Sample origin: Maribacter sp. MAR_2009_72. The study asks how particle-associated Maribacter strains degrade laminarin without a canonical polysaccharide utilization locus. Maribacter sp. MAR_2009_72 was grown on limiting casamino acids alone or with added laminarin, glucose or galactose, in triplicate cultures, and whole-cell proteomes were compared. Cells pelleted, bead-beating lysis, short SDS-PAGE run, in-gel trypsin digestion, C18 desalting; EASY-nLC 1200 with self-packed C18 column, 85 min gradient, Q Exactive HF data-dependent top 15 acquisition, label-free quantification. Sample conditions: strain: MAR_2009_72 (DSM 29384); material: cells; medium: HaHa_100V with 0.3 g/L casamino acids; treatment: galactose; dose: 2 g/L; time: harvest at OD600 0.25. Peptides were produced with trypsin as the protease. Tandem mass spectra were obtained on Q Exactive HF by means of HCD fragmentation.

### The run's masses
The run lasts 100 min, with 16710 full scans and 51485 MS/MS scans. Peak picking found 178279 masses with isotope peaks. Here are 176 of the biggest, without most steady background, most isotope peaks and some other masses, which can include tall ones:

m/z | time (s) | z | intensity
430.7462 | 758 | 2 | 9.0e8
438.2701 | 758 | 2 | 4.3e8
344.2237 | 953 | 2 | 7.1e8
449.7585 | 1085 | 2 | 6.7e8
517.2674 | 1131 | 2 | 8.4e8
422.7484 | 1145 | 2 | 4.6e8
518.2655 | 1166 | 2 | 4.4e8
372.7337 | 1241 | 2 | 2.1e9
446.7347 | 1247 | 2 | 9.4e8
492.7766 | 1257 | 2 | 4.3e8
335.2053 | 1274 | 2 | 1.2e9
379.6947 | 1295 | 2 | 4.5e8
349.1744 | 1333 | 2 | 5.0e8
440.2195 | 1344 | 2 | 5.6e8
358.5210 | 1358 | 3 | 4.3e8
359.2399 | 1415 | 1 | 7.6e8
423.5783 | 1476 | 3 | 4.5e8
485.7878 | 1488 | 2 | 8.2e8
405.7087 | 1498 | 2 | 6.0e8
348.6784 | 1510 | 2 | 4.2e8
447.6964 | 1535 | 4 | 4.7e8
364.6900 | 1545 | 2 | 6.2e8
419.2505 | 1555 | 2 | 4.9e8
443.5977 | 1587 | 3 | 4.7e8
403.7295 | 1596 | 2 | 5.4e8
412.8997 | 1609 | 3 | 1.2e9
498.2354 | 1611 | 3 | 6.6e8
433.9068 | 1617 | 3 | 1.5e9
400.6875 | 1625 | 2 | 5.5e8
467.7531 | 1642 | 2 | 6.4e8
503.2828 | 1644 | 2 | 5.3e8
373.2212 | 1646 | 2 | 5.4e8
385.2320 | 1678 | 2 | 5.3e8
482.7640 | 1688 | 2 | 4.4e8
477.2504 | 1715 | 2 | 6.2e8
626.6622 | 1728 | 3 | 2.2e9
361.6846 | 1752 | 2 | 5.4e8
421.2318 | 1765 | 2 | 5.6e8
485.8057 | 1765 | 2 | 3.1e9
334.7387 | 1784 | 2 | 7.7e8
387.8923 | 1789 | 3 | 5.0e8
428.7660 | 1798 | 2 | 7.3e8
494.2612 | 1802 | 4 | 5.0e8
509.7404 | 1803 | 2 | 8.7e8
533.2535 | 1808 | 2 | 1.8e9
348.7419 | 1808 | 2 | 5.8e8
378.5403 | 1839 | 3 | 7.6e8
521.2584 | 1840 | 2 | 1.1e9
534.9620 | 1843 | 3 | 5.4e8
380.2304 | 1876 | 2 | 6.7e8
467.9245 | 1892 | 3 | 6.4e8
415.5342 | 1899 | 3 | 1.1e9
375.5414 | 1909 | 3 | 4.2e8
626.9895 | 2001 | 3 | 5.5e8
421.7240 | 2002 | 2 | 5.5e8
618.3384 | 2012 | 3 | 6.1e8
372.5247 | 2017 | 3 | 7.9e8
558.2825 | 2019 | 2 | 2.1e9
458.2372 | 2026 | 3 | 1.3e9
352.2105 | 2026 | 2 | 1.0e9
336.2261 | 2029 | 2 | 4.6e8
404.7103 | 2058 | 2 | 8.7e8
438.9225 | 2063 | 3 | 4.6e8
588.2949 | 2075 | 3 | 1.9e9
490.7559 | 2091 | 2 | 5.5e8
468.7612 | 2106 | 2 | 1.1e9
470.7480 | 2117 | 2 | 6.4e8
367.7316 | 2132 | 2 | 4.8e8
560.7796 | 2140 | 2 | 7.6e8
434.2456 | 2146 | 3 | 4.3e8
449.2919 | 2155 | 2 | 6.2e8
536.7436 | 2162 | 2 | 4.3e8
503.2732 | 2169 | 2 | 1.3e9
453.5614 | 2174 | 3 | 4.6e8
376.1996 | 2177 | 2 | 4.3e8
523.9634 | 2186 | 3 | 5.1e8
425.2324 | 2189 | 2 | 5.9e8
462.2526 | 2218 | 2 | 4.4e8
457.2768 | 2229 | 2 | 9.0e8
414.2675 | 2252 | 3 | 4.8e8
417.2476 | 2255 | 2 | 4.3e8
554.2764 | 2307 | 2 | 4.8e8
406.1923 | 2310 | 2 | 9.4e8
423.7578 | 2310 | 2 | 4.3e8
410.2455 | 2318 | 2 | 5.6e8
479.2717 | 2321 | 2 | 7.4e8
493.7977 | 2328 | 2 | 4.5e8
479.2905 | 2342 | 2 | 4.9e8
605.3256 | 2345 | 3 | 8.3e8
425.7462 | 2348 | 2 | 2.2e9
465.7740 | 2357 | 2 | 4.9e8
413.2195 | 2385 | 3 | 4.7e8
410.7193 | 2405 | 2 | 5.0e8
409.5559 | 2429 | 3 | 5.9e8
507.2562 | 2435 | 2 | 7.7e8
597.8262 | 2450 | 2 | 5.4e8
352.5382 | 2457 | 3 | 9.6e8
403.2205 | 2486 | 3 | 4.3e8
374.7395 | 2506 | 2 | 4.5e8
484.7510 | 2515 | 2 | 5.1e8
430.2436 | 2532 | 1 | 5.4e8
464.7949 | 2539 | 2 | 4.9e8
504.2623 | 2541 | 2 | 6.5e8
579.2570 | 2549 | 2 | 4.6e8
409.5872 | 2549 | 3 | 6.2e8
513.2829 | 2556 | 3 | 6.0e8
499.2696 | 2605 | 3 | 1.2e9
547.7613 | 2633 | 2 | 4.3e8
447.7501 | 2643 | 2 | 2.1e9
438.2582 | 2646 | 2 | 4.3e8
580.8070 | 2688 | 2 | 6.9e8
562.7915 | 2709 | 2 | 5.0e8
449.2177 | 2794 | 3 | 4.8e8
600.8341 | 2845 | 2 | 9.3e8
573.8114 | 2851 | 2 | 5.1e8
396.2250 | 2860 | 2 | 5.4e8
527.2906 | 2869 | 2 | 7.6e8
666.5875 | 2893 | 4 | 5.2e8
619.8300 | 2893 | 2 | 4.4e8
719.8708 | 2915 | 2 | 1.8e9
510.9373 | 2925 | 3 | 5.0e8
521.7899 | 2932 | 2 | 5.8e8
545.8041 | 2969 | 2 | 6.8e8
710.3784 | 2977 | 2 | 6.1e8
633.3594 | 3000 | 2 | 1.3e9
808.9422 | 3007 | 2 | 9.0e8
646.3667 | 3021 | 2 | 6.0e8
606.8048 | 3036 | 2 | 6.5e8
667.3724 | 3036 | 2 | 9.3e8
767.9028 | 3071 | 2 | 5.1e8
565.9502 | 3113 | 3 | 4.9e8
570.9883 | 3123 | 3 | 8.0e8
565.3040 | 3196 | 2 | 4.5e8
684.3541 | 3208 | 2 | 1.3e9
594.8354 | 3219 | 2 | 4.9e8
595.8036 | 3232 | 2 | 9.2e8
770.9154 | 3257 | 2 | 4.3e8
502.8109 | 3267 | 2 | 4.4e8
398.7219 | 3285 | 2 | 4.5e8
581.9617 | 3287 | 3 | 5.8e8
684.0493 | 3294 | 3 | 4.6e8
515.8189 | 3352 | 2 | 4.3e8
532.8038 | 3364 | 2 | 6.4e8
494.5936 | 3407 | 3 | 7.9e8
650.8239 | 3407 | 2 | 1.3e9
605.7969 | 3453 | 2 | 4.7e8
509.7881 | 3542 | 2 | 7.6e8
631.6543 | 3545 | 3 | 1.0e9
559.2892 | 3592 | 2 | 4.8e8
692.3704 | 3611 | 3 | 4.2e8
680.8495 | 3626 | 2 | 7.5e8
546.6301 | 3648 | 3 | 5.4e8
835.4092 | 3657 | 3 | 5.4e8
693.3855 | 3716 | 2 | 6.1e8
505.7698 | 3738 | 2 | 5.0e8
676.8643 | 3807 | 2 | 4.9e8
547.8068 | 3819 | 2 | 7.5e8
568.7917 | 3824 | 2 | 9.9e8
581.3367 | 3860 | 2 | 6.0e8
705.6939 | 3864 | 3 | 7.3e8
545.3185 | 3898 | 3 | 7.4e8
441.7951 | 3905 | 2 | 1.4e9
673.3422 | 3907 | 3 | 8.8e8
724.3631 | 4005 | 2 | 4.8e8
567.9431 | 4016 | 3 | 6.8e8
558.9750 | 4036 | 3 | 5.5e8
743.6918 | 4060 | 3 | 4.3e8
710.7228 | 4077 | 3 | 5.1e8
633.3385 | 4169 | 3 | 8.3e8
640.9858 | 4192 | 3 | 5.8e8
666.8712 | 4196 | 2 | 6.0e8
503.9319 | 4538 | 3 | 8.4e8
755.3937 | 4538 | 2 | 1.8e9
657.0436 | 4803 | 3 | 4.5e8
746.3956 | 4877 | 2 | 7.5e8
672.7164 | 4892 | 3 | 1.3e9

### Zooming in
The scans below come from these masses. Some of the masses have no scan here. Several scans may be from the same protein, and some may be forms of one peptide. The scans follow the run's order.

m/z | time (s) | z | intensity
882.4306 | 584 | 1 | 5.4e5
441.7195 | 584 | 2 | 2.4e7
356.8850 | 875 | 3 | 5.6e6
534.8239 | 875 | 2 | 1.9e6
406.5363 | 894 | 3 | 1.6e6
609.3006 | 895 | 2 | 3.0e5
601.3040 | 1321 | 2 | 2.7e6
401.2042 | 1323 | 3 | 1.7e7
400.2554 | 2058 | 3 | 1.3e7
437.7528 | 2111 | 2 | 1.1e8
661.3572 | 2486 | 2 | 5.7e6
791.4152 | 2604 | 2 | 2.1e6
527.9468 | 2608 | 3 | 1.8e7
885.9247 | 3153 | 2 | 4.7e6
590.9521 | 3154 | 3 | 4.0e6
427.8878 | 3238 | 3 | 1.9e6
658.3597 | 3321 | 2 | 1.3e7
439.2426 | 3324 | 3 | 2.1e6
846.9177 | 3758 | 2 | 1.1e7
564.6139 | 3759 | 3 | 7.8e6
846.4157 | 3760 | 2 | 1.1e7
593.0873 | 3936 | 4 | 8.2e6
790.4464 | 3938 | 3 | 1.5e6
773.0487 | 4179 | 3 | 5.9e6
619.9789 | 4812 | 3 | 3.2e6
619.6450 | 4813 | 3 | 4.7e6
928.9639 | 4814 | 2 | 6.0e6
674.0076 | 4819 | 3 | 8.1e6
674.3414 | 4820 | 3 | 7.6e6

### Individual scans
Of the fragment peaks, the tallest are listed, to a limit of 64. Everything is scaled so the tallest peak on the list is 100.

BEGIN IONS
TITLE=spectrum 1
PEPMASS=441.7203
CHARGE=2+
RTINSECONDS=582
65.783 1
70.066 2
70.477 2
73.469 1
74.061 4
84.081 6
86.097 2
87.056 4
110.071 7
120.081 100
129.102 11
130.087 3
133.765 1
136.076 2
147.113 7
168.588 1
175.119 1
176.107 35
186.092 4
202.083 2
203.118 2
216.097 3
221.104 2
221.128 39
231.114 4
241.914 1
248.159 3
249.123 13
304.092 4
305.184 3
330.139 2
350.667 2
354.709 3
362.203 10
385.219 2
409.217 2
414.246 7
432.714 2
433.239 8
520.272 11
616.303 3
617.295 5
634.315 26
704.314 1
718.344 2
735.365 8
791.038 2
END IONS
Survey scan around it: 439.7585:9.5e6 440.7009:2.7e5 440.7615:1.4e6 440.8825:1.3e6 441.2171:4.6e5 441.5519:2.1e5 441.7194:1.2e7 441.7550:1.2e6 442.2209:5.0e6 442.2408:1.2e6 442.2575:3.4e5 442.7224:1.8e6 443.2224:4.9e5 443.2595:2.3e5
Labelled peaks: {"147.113": "y1", "248.159": "y2", "305.184": "y3", "362.203": "y4", "433.239": "y5", "520.272": "y6", "634.315": "y7", "735.365": "y8", "249.123": "b2", "129.102": "y1-H2O", "130.087": "y1-NH3", "616.303": "y7-H2O", "617.295": "y7-NH3", "718.344": "y8-NH3", "231.114": "b2-H2O", "221.128": "a2", "432.714": "parent-H2O(2+)", "202.083": "int NS", "216.097": "int TN", "330.139": "int NSAG", "74.061": "Imm-T", "84.081": "Imm-K-NH3", "87.056": "Imm-N", "120.081": "Imm-F"}
Peptide candidates: {"FTNSAGGTK": 0.99}

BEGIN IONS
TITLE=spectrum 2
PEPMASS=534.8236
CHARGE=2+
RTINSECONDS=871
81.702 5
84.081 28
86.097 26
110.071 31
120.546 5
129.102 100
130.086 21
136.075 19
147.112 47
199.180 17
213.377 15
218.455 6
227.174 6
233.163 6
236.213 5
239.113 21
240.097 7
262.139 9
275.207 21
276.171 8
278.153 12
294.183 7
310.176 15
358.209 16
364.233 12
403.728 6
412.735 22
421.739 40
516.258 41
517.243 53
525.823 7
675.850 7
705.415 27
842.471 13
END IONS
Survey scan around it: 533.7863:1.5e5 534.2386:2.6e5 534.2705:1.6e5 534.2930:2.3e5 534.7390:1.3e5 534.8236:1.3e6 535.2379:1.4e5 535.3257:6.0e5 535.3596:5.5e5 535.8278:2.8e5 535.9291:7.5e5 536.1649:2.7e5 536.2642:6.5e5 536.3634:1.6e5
Labelled peaks: {"147.112": "y1", "262.139": "y2", "705.415": "y6", "842.471": "y7", "421.739": "y7(2+)", "227.174": "b2", "364.233": "b3", "129.102": "y1-H2O", "130.086": "y1-NH3", "412.735": "y7-H2O(2+)", "199.180": "a2", "525.823": "parent-H2O(2+)", "239.113": "int HT", "84.081": "Imm-K-NH3", "86.097": "Imm-L/I", "110.071": "Imm-H"}
Peptide candidates: {"LLHTTLKDK": 0.95}

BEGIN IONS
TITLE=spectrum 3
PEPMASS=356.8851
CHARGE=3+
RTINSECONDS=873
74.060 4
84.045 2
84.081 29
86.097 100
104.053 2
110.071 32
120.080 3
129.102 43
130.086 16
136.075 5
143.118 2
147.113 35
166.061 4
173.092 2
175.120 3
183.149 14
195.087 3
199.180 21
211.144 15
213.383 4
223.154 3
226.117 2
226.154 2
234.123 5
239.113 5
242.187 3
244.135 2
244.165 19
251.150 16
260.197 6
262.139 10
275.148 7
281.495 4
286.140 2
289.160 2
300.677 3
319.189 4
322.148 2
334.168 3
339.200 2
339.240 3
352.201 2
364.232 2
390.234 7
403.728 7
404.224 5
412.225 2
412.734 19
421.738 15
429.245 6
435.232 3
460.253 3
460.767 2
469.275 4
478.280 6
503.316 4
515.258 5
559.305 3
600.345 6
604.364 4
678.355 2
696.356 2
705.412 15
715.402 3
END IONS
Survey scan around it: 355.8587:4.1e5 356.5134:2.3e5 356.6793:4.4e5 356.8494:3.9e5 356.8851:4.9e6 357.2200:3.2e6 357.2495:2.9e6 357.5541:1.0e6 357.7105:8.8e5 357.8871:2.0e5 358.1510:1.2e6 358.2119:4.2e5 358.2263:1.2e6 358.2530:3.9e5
The same neutral mass as scan 2, at another charge and at about the same time. Shared peaks include scan 2's b3, y1, y2, y6 and y7(2+).
Labelled peaks: {"147.113": "y1", "74.060": "y1(2+)", "262.139": "y2", "390.234": "y3", "503.316": "y4", "604.364": "y5", "705.412": "y6", "421.738": "y7(2+)", "281.495": "y7(3+)", "478.280": "y8(2+)", "319.189": "y8(3+)", "364.232": "b3", "129.102": "y1-H2O", "130.086": "y1-NH3", "412.734": "y7-H2O(2+)", "469.275": "y8-H2O(2+)", "199.180": "a2", "223.154": "int LH-CO", "239.113": "int HT", "242.187": "int LK", "251.150": "int LH", "84.081": "Imm-K-NH3", "86.097": "Imm-L/I", "110.071": "Imm-H"}
Peptide candidates: {"LLHTTLKDK": 0.99}

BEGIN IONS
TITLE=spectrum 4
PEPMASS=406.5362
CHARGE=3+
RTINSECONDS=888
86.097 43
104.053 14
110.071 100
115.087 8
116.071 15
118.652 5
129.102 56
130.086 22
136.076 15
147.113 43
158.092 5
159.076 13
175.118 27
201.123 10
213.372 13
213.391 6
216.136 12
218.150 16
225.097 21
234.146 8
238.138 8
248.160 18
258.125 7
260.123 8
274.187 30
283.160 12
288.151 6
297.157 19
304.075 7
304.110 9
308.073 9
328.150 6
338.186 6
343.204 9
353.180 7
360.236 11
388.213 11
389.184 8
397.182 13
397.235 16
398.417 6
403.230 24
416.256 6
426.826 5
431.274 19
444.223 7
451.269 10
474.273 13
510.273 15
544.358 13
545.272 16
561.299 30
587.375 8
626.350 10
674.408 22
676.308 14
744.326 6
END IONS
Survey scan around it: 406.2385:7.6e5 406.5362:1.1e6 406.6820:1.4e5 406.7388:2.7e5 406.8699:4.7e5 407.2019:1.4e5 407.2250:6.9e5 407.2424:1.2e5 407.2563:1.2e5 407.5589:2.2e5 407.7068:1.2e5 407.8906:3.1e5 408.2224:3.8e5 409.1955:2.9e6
Labelled peaks: {"175.118": "y1", "274.187": "y2", "403.230": "y3", "474.273": "y4", "561.299": "y5", "397.182": "b4", "510.273": "b5", "744.326": "b7", "158.092": "y1-NH3", "86.097": "Imm-L/I", "104.053": "Imm-M", "110.071": "Imm-H"}
Peptide candidates: {"TSHALM[+15.9949]SAEVR": 0.99}
Protein: Cystathionine beta-lyase (SAMN05192545_1606, A0ABY0UEN6, Maribacter dokdonensis)
Probably mixed in: RATDTMLAGKR, charge 3, m/z 407.22; its peaks: y3 360.236, y4 431.274, b4 444.223, y5 544.358, b5 545.272, b6 676.308

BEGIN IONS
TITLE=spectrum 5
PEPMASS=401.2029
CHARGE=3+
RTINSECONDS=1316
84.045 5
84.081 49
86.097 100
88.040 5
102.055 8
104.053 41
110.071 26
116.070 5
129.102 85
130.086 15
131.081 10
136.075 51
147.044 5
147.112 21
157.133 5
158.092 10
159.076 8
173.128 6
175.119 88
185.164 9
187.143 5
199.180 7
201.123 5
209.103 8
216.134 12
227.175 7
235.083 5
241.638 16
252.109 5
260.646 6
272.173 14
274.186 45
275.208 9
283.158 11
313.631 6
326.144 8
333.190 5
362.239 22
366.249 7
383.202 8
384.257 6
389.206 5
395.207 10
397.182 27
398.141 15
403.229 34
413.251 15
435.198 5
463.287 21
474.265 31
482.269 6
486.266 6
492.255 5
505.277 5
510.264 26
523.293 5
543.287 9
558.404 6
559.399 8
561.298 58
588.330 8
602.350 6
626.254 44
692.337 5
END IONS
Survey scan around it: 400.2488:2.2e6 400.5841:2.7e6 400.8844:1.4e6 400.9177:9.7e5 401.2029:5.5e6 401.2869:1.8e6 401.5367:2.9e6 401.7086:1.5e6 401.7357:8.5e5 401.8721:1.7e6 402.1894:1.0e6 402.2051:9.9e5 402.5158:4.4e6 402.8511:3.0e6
Compared with scan 4, this peptide measures about 16.00 Da lighter. Recurring here: that scan's b4, b5, y1, y2, y3, y4 and y5.
Labelled peaks: {"175.119": "y1", "274.186": "y2", "403.229": "y3", "474.265": "y4", "561.298": "y5", "692.337": "y6", "326.144": "b3", "397.182": "b4", "510.264": "b5", "158.092": "y1-NH3", "543.287": "y5-H2O", "492.255": "b5-H2O", "482.269": "a5", "131.081": "int SA-CO", "159.076": "int SA", "209.103": "int HA", "84.045": "Imm-E-H2O", "86.097": "Imm-L/I", "102.055": "Imm-E", "104.053": "Imm-M", "110.071": "Imm-H"}
Peptide candidates: {"TSHALMSAEVR": 0.99}
Protein: Cystathionine beta-lyase (SAMN05192545_1606, A0ABY0UEN6, Maribacter dokdonensis)

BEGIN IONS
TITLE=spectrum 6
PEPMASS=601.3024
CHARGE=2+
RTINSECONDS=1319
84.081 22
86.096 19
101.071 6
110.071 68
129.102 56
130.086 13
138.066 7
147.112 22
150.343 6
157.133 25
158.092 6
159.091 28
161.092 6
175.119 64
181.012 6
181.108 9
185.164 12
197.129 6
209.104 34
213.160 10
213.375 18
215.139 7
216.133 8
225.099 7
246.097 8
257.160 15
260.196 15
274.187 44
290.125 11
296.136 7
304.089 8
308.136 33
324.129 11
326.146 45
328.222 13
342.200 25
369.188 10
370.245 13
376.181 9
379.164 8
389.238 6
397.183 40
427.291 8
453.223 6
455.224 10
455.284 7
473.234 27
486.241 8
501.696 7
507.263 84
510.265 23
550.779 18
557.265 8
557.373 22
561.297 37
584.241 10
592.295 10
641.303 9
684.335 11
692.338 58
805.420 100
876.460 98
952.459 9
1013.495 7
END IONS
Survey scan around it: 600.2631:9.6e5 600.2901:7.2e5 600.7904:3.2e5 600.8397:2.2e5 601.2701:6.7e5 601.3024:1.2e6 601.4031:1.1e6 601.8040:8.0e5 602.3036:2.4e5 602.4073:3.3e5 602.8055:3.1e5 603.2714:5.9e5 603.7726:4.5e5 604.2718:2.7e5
The same neutral mass as scan 5, at another charge and at about the same time. Shared peaks include scan 5's b3, b4, b5, y1, y2, y5 and y6.
Labelled peaks: {"175.119": "y1", "274.187": "y2", "561.297": "y5", "692.338": "y6", "805.420": "y7", "876.460": "y8", "507.263": "y9(2+)", "550.779": "y10(2+)", "326.146": "b3", "397.183": "b4", "510.265": "b5", "641.303": "b6", "158.092": "y1-NH3", "257.160": "y2-NH3", "308.136": "b3-H2O", "161.092": "a2", "369.188": "a4", "592.295": "parent-H2O(2+)", "181.108": "int HA-CO", "209.104": "int HA", "225.099": "int SH", "296.136": "int SHA", "86.096": "Imm-L/I", "110.071": "Imm-H"}
Peptide candidates: {"TSHALMSAEVR": 0.99}
Protein: Cystathionine beta-lyase (SAMN05192545_1606, A0ABY0UEN6, Maribacter dokdonensis)

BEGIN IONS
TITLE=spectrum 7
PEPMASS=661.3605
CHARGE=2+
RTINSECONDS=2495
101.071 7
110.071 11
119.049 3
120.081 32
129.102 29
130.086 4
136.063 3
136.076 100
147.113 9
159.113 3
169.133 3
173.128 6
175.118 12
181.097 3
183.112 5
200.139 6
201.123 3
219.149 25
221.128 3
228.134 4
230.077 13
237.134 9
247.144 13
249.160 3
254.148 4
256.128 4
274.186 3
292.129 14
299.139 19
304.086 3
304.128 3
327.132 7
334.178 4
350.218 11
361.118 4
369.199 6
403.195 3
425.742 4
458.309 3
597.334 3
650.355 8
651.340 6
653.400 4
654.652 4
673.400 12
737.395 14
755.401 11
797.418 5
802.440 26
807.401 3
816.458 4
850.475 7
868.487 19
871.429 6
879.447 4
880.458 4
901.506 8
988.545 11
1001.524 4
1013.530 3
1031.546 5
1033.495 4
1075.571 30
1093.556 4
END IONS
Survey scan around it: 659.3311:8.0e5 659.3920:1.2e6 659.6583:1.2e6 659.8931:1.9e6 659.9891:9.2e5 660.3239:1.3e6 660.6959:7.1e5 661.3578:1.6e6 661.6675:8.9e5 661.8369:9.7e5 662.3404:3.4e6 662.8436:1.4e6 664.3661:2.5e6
Labelled peaks: {"175.118": "y1", "274.186": "y2", "458.309": "y4", "673.400": "y6", "802.440": "y7", "901.506": "y8", "988.545": "y9", "1075.571": "y10", "247.144": "b2", "334.178": "b3", "403.195": "b4-H2O", "219.149": "a2", "101.071": "Imm-Q", "120.081": "Imm-F"}
Peptide candidates: {"VFSSVESQALVR": 0.99}

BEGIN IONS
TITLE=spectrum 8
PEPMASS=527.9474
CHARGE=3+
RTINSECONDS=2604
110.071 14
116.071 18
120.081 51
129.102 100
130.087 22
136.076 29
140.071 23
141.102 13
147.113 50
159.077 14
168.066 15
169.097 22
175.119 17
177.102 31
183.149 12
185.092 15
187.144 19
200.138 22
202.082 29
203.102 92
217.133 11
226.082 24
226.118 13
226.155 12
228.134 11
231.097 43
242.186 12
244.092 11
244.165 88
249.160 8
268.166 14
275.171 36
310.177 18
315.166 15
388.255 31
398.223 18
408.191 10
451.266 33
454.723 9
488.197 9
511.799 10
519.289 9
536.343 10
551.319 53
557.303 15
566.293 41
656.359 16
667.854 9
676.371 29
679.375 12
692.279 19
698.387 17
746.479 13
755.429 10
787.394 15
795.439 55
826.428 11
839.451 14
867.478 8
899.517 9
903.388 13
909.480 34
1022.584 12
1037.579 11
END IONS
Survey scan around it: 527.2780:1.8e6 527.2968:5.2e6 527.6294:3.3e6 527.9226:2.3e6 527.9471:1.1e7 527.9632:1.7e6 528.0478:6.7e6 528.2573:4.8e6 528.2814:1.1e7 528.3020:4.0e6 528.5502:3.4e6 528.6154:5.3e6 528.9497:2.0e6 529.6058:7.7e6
Labelled peaks: {"147.113": "y1", "275.171": "y3", "388.255": "y4", "551.319": "y5", "698.387": "y6", "795.439": "y7", "398.223": "y7(2+)", "909.480": "y8", "1037.579": "y9", "519.289": "y9(2+)", "676.371": "y12(2+)", "231.097": "b2", "787.394": "b7", "129.102": "y1-H2O", "130.087": "y1-NH3", "200.138": "y2-H2O", "667.854": "y12-NH3(2+)", "203.102": "a2", "202.082": "int SN", "228.134": "int NL", "242.186": "int LK", "315.166": "int SNL", "408.191": "int PFY", "120.081": "Imm-F", "136.076": "Imm-Y"}
Peptide candidates: {"TESNLKNPFYIGAK": 0.99}

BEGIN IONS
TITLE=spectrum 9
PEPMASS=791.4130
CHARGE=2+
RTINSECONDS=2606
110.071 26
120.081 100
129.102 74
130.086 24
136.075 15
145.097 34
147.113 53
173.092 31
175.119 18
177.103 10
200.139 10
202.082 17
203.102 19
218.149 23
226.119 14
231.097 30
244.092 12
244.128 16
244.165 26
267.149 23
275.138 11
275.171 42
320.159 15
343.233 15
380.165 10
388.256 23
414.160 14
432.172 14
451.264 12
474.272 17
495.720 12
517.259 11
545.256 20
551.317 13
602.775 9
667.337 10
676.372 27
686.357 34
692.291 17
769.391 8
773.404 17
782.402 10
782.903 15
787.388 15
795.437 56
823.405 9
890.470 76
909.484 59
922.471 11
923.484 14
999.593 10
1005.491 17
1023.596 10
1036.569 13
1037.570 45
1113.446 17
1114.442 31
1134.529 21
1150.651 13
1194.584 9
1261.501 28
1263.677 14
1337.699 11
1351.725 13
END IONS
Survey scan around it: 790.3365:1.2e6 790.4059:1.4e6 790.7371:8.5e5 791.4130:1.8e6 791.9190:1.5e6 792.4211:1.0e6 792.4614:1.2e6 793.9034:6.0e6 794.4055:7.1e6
Same neutral mass as scan 8, in a different charge state and at about the same time. The peaks in common include scan 8's y1, y3, y4, y5, y7, y8, y9 and y12(2+).
Labelled peaks: {"147.113": "y1", "218.149": "y2", "275.171": "y3", "388.256": "y4", "551.317": "y5", "795.437": "y7", "909.484": "y8", "1037.570": "y9", "1150.651": "y10", "1351.725": "y12", "676.372": "y12(2+)", "231.097": "b2", "432.172": "b4", "545.256": "b5", "787.388": "b7", "1194.584": "b10", "129.102": "y1-H2O", "130.086": "y1-NH3", "200.139": "y2-H2O", "414.160": "b4-H2O", "769.391": "b7-H2O", "203.102": "a2", "517.259": "a5", "782.402": "parent-H2O(2+)", "782.903": "parent-NH3(2+)", "202.082": "int SN", "120.081": "Imm-F", "136.075": "Imm-Y"}
Peptide candidates: {"TESNLKNPFYIGAK": 0.90}

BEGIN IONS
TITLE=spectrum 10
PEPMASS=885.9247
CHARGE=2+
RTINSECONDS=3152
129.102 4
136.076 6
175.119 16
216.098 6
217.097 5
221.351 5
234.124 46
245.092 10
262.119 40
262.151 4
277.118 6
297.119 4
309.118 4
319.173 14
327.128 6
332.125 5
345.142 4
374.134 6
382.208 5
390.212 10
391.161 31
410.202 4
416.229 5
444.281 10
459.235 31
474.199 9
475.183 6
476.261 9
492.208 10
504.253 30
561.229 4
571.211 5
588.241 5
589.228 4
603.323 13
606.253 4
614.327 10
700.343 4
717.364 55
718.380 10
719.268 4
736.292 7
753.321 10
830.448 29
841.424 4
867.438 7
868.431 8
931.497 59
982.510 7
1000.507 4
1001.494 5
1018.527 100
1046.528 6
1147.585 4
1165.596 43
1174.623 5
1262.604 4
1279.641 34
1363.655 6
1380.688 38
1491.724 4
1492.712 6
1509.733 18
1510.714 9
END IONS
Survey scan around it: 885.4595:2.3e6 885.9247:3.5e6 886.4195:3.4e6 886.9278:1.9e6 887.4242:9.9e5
Labelled peaks: {"175.119": "y1", "262.151": "y2", "319.173": "y3", "390.212": "y4", "504.253": "y5", "603.323": "y6", "717.364": "y7", "830.448": "y8", "931.497": "y9", "1018.527": "y10", "1165.596": "y11", "1279.641": "y12", "1380.688": "y13", "1509.733": "y14", "262.119": "b2", "391.161": "b3", "492.208": "b4", "606.253": "b5", "753.321": "b6", "700.343": "y7-NH3", "1001.494": "y10-NH3", "1147.585": "y11-H2O", "1262.604": "y12-NH3", "1491.724": "y14-H2O", "1492.712": "y14-NH3", "245.092": "b2-NH3", "374.134": "b3-NH3", "474.199": "b4-H2O", "475.183": "b4-NH3", "588.241": "b5-H2O", "589.228": "b5-NH3", "736.292": "b6-NH3", "234.124": "a2", "216.098": "int TN", "277.118": "int FE", "327.128": "int ETN-H2O", "345.142": "int ETN"}
Peptide candidates: {"NFETNFSTINVNAGSR": 0.99}

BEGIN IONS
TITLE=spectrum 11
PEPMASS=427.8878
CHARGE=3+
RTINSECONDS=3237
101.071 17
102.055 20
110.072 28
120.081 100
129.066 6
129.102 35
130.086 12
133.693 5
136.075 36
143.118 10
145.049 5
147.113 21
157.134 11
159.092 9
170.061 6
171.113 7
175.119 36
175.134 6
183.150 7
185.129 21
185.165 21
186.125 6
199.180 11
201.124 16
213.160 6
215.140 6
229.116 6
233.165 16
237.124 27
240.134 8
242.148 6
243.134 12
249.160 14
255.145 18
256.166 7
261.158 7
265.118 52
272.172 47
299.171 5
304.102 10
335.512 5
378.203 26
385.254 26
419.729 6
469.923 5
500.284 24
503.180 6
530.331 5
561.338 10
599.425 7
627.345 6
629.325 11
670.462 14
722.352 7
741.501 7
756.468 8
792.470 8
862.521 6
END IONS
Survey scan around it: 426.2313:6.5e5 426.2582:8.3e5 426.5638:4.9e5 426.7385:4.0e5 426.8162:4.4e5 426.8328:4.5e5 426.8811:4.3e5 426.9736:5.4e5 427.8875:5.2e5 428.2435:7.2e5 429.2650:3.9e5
Labelled peaks: {"175.119": "y1", "272.172": "y2", "385.254": "y3", "500.284": "y4", "629.325": "y5", "265.118": "b2", "378.203": "b3", "255.145": "y2-NH3", "237.124": "a2", "201.124": "int DL-CO", "229.116": "int DL", "233.165": "int IF-CO", "261.158": "int IF", "101.071": "Imm-Q", "102.055": "Imm-E", "120.081": "Imm-F", "136.075": "Imm-Y"}
Peptide candidates: {"TYIFQEDLPR": 0.99}

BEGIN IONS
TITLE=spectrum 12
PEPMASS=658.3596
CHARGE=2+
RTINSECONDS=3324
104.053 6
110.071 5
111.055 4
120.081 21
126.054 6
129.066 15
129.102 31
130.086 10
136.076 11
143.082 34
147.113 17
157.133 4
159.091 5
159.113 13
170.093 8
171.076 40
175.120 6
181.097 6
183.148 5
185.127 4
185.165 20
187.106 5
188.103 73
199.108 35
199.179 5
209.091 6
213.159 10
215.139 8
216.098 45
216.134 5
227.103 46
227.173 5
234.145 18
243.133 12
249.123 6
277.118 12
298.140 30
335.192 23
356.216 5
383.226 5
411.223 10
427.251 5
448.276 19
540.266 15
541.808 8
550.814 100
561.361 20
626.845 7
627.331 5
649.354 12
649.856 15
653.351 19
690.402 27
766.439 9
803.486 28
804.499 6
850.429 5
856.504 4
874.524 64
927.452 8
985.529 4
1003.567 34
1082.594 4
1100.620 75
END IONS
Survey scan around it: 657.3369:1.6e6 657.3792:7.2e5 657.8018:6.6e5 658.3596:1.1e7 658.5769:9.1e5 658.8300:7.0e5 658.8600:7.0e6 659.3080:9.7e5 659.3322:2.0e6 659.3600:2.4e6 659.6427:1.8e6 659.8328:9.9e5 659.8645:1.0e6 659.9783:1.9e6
Labelled peaks: {"147.113": "y1", "234.145": "y2", "335.192": "y3", "448.276": "y4", "561.361": "y5", "690.402": "y6", "803.486": "y7", "874.524": "y8", "1003.567": "y9", "1100.620": "y10", "550.814": "y10(2+)", "216.098": "b2", "129.102": "y1-H2O", "130.086": "y1-NH3", "216.134": "y2-H2O", "541.808": "y10-H2O(2+)", "850.429": "b8-H2O", "188.103": "a2", "649.354": "parent-H2O(2+)", "157.133": "int AL-CO", "181.097": "int TP-H2O", "185.127": "int AL", "199.108": "int TP", "199.179": "int IL-CO", "209.091": "int PE-H2O", "215.139": "int LT", "227.103": "int PE", "227.173": "int IL", "243.133": "int LE", "298.140": "int PEA", "356.216": "int LEI", "411.223": "int PEAL", "540.266": "int PEALE", "653.351": "int PEALEI", "649.856": "parent-H2O(2+) M+1"}
Peptide candidates: {"NTPEALEILTSK": 0.99}

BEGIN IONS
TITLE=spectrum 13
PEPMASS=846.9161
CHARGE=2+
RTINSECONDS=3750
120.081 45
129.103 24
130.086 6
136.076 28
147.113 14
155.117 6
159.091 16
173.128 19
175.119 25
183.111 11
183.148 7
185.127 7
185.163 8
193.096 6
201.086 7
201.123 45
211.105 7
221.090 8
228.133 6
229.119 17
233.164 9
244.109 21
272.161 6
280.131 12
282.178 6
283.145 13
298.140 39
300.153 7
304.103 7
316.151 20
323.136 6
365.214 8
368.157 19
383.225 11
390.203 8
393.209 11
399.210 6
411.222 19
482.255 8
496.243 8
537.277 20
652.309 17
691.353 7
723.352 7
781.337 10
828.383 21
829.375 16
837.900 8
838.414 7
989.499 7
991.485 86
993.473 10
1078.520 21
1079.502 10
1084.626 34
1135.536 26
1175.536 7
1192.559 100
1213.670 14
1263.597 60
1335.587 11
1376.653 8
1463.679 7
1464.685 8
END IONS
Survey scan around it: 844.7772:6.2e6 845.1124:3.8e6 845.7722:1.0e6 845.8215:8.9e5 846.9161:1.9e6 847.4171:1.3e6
Labelled peaks: {"175.119": "y1", "390.203": "y3", "537.277": "y4", "652.309": "y5", "781.337": "y6", "991.485": "y8", "496.243": "y8(2+)", "1078.520": "y9", "1135.536": "y10", "1192.559": "y11", "1263.597": "y12", "229.119": "b2", "316.151": "b3", "1175.536": "y11-NH3", "723.352": "y14-H2O(2+)", "211.105": "b2-H2O", "298.140": "b3-H2O", "411.222": "b4-H2O", "482.255": "b5-H2O", "201.123": "a2", "837.900": "parent-NH3(2+)", "185.127": "int LA", "272.161": "int SLA", "120.081": "Imm-F"}
Peptide candidates: {"EVSLAGGSPLEDFTNR with an M+1 precursor": 0.99}

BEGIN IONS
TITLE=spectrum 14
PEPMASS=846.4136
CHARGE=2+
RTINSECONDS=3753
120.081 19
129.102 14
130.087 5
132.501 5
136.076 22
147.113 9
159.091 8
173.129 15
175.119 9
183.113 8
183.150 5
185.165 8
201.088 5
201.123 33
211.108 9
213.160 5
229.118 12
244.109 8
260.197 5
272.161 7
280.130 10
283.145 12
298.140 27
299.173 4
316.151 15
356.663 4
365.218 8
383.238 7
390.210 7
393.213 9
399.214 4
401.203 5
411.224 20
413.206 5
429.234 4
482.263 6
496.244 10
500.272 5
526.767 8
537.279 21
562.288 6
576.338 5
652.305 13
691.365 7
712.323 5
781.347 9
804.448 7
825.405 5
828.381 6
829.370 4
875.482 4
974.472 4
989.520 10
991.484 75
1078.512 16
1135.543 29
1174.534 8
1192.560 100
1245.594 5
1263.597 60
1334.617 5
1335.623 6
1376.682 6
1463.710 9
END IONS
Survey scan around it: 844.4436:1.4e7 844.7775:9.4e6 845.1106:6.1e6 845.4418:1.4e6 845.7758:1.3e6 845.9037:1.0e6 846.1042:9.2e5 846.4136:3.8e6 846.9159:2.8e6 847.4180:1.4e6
Labelled peaks: {"175.119": "y1", "390.210": "y3", "537.279": "y4", "652.305": "y5", "781.347": "y6", "991.484": "y8", "496.244": "y8(2+)", "1078.512": "y9", "1135.543": "y10", "1192.560": "y11", "1263.597": "y12", "1376.682": "y13", "1463.710": "y14", "229.118": "b2", "316.151": "b3", "429.234": "b4", "500.272": "b5", "1245.594": "y12-H2O", "211.108": "b2-H2O", "298.140": "b3-H2O", "411.224": "b4-H2O", "482.263": "b5-H2O", "201.123": "a2", "272.161": "int SLA", "299.173": "int LAGG", "120.081": "Imm-F"}
Peptide candidates: {"EVSLAGGSPLEDFTNR": 0.99}

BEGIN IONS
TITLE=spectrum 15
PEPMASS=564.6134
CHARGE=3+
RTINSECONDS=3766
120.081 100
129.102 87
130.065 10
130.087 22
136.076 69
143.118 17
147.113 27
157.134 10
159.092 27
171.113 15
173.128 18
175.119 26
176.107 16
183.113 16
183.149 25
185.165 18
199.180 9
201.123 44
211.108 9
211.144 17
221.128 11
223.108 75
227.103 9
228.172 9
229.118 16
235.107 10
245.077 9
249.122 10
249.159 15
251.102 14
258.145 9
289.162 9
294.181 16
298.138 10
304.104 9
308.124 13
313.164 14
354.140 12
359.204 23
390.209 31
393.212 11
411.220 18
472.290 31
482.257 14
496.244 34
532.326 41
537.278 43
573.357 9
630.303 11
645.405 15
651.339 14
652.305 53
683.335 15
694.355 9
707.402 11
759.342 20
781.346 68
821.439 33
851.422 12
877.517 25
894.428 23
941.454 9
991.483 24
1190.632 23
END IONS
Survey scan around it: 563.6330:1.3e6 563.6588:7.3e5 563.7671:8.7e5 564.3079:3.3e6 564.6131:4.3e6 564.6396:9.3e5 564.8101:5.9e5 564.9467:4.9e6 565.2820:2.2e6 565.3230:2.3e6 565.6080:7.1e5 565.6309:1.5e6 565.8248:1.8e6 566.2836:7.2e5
The same neutral mass as scan 14, at another charge and at about the same time. The peaks in common include that scan's b2, y1, y3, y4, y5, y6, y8 and y8(2+).
Labelled peaks: {"175.119": "y1", "289.162": "y2", "390.209": "y3", "537.278": "y4", "652.305": "y5", "781.346": "y6", "894.428": "y7", "991.483": "y8", "496.244": "y8(2+)", "229.118": "b2", "211.108": "b2-H2O", "298.138": "b3-H2O", "411.220": "b4-H2O", "482.257": "b5-H2O", "683.335": "b8-H2O", "201.123": "a2", "120.081": "Imm-F"}
Peptide candidates: {"EVSLAGGSPLEDFTNR": 0.99}

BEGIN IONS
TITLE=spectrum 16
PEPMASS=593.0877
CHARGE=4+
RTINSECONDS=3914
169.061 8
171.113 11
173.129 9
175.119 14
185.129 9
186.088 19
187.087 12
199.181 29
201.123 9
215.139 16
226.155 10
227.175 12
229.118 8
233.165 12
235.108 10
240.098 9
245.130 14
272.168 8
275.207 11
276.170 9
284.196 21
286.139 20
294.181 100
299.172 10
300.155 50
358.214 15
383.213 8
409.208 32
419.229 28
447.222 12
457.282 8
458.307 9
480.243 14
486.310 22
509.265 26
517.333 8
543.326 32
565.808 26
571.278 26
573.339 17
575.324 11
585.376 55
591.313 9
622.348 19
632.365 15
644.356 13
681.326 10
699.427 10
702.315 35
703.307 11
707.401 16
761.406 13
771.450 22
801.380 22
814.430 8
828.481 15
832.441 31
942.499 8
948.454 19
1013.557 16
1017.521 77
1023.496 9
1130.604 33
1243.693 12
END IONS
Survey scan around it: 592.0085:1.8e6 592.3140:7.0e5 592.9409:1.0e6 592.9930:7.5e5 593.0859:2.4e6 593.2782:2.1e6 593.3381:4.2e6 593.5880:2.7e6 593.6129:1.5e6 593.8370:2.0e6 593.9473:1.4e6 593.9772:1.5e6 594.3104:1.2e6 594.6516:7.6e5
Labelled peaks: {"275.207": "y2", "517.333": "y4", "632.365": "y5", "761.406": "y6", "832.441": "y7", "1017.521": "y9", "509.265": "y9(2+)", "1130.604": "y10", "565.808": "y10(2+)", "1243.693": "y11", "622.348": "y11(2+)", "707.401": "y13(2+)", "226.155": "b2", "486.310": "b4", "585.376": "b5", "771.450": "b6", "828.481": "b7", "1013.557": "b9", "814.430": "y7-H2O", "284.196": "int GII", "299.172": "int QGI", "358.214": "int PFI", "457.282": "int PFIV"}
Peptide candidates: {"KPFIVWGQGIILGQAEDELKK": 0.99}

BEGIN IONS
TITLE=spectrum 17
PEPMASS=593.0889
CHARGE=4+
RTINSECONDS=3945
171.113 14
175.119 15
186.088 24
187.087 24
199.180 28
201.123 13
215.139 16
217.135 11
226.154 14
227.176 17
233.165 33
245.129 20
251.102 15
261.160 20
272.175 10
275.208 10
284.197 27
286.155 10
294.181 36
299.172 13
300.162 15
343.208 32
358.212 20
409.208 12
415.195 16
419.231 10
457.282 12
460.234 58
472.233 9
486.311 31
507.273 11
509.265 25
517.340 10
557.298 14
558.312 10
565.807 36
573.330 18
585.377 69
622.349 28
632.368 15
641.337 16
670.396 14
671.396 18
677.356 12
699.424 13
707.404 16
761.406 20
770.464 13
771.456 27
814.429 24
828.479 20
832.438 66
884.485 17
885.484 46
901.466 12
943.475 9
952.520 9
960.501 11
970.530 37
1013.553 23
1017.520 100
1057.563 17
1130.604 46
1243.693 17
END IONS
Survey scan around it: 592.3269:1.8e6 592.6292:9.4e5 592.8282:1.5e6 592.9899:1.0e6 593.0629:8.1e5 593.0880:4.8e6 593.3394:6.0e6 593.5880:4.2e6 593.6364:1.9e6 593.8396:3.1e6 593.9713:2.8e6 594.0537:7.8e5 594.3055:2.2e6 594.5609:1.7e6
Same precursor as scan 16. Shared peaks include scan 16's y7, y9, y9(2+), y10, y10(2+), y11, y11(2+) and y13(2+).
Labelled peaks: {"275.208": "y2", "517.340": "y4", "632.368": "y5", "761.406": "y6", "832.438": "y7", "960.501": "y8", "1017.520": "y9", "509.265": "y9(2+)", "1130.604": "y10", "565.807": "y10(2+)", "1243.693": "y11", "622.349": "y11(2+)", "707.404": "y13(2+)", "226.154": "b2", "486.311": "b4", "585.377": "b5", "771.456": "b6", "828.479": "b7", "1013.553": "b9", "814.429": "y7-H2O", "943.475": "y8-NH3", "557.298": "y10-NH3(2+)", "171.113": "int GI", "186.088": "int GQ", "199.180": "int II-CO", "217.135": "int PF-CO", "227.176": "int II", "233.165": "int FI-CO", "245.129": "int PF", "261.160": "int FI", "284.197": "int GII", "286.155": "int VW", "299.172": "int QGI", "358.212": "int PFI", "457.282": "int PFIV"}
Peptide candidates: {"KPFIVWGQGIILGQAEDELKK": 0.99}

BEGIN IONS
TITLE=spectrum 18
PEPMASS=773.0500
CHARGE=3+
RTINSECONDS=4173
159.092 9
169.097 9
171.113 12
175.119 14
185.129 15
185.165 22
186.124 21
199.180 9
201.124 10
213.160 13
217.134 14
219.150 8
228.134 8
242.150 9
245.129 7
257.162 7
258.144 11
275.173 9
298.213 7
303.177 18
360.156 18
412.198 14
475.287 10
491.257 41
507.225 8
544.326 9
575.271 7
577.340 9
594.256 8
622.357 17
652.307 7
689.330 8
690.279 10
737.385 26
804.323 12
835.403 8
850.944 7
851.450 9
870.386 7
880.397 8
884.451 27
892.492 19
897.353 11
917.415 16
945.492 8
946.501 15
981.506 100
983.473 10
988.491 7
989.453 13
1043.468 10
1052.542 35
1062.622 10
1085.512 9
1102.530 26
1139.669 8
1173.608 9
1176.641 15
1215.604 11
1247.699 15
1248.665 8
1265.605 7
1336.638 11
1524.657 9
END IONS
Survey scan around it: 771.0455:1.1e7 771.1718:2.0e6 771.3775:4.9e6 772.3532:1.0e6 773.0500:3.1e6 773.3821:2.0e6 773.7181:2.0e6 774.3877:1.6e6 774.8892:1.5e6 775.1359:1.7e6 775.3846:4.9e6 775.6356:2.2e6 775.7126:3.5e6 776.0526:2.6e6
Labelled peaks: {"275.173": "y2", "475.287": "y4", "622.357": "y5", "737.385": "y6", "884.451": "y7", "981.506": "y8", "491.257": "y8(2+)", "1052.542": "y9", "1215.604": "y10", "186.124": "b2", "989.453": "b8", "1102.530": "b9", "1265.605": "b10", "1336.638": "b11", "257.162": "y2-H2O", "258.144": "y2-NH3", "169.097": "b2-NH3", "1085.512": "b9-NH3", "201.124": "int SI", "217.134": "int PF-CO", "228.134": "int NL", "242.150": "int IQ", "245.129": "int PF", "360.156": "int PFD", "412.198": "int PWQ", "507.225": "int PFDF", "594.256": "int PFDFS", "159.092": "Imm-W"}
Peptide candidates: {"GKPWQYDNLYAPFDFSIQK": 0.99}

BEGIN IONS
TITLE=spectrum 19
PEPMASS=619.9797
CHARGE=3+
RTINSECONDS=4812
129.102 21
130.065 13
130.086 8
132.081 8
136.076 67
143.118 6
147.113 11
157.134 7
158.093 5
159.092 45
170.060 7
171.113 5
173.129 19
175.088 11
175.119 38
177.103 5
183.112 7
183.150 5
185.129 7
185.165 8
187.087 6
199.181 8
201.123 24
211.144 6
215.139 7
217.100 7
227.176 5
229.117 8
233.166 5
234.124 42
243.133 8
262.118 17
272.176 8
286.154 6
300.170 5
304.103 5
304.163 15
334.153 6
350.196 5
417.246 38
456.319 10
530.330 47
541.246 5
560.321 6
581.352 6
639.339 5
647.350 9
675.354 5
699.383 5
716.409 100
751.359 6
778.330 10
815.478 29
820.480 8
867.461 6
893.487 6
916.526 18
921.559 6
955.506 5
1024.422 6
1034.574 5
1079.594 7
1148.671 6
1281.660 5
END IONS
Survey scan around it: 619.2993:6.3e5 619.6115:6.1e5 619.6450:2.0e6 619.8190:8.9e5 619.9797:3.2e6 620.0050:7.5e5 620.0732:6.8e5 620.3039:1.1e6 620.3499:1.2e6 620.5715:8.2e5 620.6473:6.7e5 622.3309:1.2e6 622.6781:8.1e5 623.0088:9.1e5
Labelled peaks: {"175.119": "y1", "304.163": "y2", "417.246": "y3", "530.330": "y4", "716.409": "y5", "815.478": "y6", "916.526": "y7", "1079.594": "y8", "1281.660": "y10", "262.118": "b2", "778.330": "b8", "158.093": "y1-NH3", "286.154": "y2-H2O", "699.383": "y5-NH3", "350.196": "y5-NH3(2+)", "234.124": "a2", "173.129": "int SL-CO", "183.112": "int SL-H2O", "199.181": "int LL-CO", "201.123": "int SL", "215.139": "int LE-CO", "227.176": "int LL", "243.133": "int LE", "272.176": "int WL-CO", "300.170": "int WL", "136.076": "Imm-Y", "159.092": "Imm-W"}
Peptide candidates: {"NFGGSLSDYTVWLLER with an M+1 precursor": 0.99}
Protein: Cystathionine beta-lyase (SAMN05192545_1606, A0ABY0UEN6, Maribacter dokdonensis)

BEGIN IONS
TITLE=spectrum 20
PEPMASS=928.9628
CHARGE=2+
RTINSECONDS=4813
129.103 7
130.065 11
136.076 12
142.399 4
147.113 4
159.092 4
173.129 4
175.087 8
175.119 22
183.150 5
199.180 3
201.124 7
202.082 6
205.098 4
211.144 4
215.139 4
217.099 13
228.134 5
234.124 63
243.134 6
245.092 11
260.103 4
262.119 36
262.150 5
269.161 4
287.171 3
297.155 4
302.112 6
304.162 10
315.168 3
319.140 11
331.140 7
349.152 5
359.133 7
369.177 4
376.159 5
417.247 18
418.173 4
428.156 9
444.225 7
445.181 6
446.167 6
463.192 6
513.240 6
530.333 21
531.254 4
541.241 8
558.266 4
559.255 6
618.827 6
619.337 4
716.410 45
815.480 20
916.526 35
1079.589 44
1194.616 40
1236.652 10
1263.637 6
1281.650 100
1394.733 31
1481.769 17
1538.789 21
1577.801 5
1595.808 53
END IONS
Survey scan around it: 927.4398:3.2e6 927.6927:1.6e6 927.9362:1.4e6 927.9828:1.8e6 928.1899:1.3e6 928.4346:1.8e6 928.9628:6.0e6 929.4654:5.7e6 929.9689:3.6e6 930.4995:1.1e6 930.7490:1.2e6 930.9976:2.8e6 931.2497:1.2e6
Labelled peaks: {"175.119": "y1", "304.162": "y2", "417.247": "y3", "530.333": "y4", "716.410": "y5", "815.480": "y6", "916.526": "y7", "1079.589": "y8", "1194.616": "y9", "1281.650": "y10", "1394.733": "y11", "1481.769": "y12", "1538.789": "y13", "1595.808": "y14", "262.119": "b2", "319.140": "b3", "376.159": "b4", "463.192": "b5", "1263.637": "y10-H2O", "1577.801": "y14-H2O", "245.092": "b2-NH3", "302.112": "b3-NH3", "359.133": "b4-NH3", "445.181": "b5-H2O", "446.167": "b5-NH3", "558.266": "b6-H2O", "559.255": "b6-NH3", "234.124": "a2", "173.129": "int SL-CO", "201.124": "int SL", "202.082": "int GGS", "205.098": "int FG", "215.139": "int LE-CO", "243.134": "int LE", "315.168": "int GGSL", "349.152": "int FGGS", "136.076": "Imm-Y", "159.092": "Imm-W"}
Peptide candidates: {"NFGGSLSDYTVWLLER": 0.99}
Protein: Cystathionine beta-lyase (SAMN05192545_1606, A0ABY0UEN6, Maribacter dokdonensis)

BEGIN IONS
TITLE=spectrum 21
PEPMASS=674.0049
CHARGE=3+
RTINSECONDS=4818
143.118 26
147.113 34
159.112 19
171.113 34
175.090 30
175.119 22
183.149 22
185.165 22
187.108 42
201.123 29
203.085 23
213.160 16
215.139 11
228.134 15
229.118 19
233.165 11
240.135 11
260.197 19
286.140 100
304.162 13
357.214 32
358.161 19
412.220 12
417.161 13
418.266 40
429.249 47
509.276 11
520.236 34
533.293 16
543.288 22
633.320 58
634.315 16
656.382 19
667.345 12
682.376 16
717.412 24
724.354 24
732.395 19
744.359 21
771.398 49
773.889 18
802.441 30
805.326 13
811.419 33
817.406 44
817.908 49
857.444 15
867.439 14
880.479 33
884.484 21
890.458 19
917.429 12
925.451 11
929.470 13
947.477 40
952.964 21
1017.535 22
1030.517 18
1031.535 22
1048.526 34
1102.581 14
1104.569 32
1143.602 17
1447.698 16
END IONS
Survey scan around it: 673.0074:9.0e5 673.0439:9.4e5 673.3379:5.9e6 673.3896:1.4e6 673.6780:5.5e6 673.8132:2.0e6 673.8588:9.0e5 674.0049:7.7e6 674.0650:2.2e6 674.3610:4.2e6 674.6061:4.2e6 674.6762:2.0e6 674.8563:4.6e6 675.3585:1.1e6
Labelled peaks: {"147.113": "y1", "429.249": "y4", "543.288": "y5", "771.398": "y7", "884.484": "y8", "1102.581": "y10", "925.451": "y16(2+)", "171.113": "b2", "201.123": "y2-NH3", "412.220": "y4-NH3", "143.118": "a2"}
Peptide candidates: {"VAEDENFLAFLDINPNAK": 0.98}
Protein: Histidine triad (HIT) family protein (SAMN05192545_3748, A0ABY0UZF8, Maribacter dokdonensis)
Probably mixed in: LGDVSVDDLSHYAIDGTIK, charge 3, m/z 673.34; its peaks: y2 260.197, b3 286.140, y4 418.266, y5 533.293, y7 717.412, y8 880.479, y9 1017.535, y10 1104.569, y13 1447.698

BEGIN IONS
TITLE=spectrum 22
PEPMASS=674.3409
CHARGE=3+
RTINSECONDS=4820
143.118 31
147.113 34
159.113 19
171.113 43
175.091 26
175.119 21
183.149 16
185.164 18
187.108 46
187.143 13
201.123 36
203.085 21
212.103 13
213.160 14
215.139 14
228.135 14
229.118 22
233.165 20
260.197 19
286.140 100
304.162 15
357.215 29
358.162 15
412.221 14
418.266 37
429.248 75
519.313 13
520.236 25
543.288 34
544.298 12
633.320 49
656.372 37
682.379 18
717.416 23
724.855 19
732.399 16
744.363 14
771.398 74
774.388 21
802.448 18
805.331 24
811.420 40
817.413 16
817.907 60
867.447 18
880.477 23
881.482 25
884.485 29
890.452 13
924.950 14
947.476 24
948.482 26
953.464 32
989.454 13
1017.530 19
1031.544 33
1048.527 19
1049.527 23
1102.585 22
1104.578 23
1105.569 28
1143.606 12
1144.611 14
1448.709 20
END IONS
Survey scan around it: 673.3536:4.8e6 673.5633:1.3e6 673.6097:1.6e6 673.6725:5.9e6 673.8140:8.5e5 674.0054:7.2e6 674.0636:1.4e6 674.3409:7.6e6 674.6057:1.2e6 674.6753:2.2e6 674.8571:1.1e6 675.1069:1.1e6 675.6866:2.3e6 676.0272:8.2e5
Labelled peaks: {"147.113": "y1", "429.248": "y4", "543.288": "y5", "656.372": "y6", "771.398": "y7", "884.485": "y8", "1031.544": "y9", "1102.585": "y10", "171.113": "b2", "805.331": "b7", "989.454": "b9", "201.123": "y2-NH3", "412.221": "y4-NH3", "867.447": "y8-NH3", "143.118": "a2"}
Peptide candidates: {"VAEDENFLAFLDINPNAK with an M+1 precursor": 0.99}
Protein: Histidine triad (HIT) family protein (SAMN05192545_3748, A0ABY0UZF8, Maribacter dokdonensis)

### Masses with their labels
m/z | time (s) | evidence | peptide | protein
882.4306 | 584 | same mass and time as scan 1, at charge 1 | FTNSAGGTK | -
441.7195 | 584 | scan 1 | FTNSAGGTK | -
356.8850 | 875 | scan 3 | LLHTTLKDK | -
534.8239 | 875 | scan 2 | LLHTTLKDK | -
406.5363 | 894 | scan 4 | TSHALM[+15.9949]SAEVR | Cystathionine beta-lyase (A0ABY0UEN6)
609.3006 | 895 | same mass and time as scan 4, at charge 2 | TSHALM[+15.9949]SAEVR | Cystathionine beta-lyase (A0ABY0UEN6)
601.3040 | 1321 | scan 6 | TSHALMSAEVR | Cystathionine beta-lyase (A0ABY0UEN6)
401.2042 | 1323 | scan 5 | TSHALMSAEVR | Cystathionine beta-lyase (A0ABY0UEN6)
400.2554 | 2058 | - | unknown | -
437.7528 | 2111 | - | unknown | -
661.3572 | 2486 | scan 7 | VFSSVESQALVR | -
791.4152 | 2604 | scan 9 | TESNLKNPFYIGAK | -
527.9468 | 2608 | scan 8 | TESNLKNPFYIGAK | -
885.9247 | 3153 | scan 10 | NFETNFSTINVNAGSR | -
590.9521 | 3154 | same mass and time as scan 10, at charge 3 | NFETNFSTINVNAGSR | -
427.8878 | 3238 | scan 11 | TYIFQEDLPR | -
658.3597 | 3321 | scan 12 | NTPEALEILTSK | -
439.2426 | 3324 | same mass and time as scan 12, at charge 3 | NTPEALEILTSK | -
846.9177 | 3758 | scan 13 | EVSLAGGSPLEDFTNR with an M+1 precursor | -
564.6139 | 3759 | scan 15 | EVSLAGGSPLEDFTNR | -
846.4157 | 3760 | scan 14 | EVSLAGGSPLEDFTNR | -
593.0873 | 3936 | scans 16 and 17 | KPFIVWGQGIILGQAEDELKK | -
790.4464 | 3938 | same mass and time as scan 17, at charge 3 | KPFIVWGQGIILGQAEDELKK | -
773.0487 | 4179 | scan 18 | GKPWQYDNLYAPFDFSIQK | -
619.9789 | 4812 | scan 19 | NFGGSLSDYTVWLLER with an M+1 precursor | Cystathionine beta-lyase (A0ABY0UEN6)
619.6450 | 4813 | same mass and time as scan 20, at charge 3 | NFGGSLSDYTVWLLER | Cystathionine beta-lyase (A0ABY0UEN6)
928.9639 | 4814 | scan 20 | NFGGSLSDYTVWLLER | Cystathionine beta-lyase (A0ABY0UEN6)
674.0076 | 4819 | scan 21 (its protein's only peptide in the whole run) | VAEDENFLAFLDINPNAK | Histidine triad (HIT) family protein (A0ABY0UZF8) (rests on one peptide)
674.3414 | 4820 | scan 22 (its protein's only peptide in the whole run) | VAEDENFLAFLDINPNAK with an M+1 precursor | Histidine triad (HIT) family protein (A0ABY0UZF8) (rests on one peptide)

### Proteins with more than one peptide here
- Scans 4, 5, 6, 19 and 20: 2 peptides of Cystathionine beta-lyase (SAMN05192545_1606, A0ABY0UEN6, Maribacter dokdonensis). These scans cover residues 228-243 and 339-349 of its 383 residues.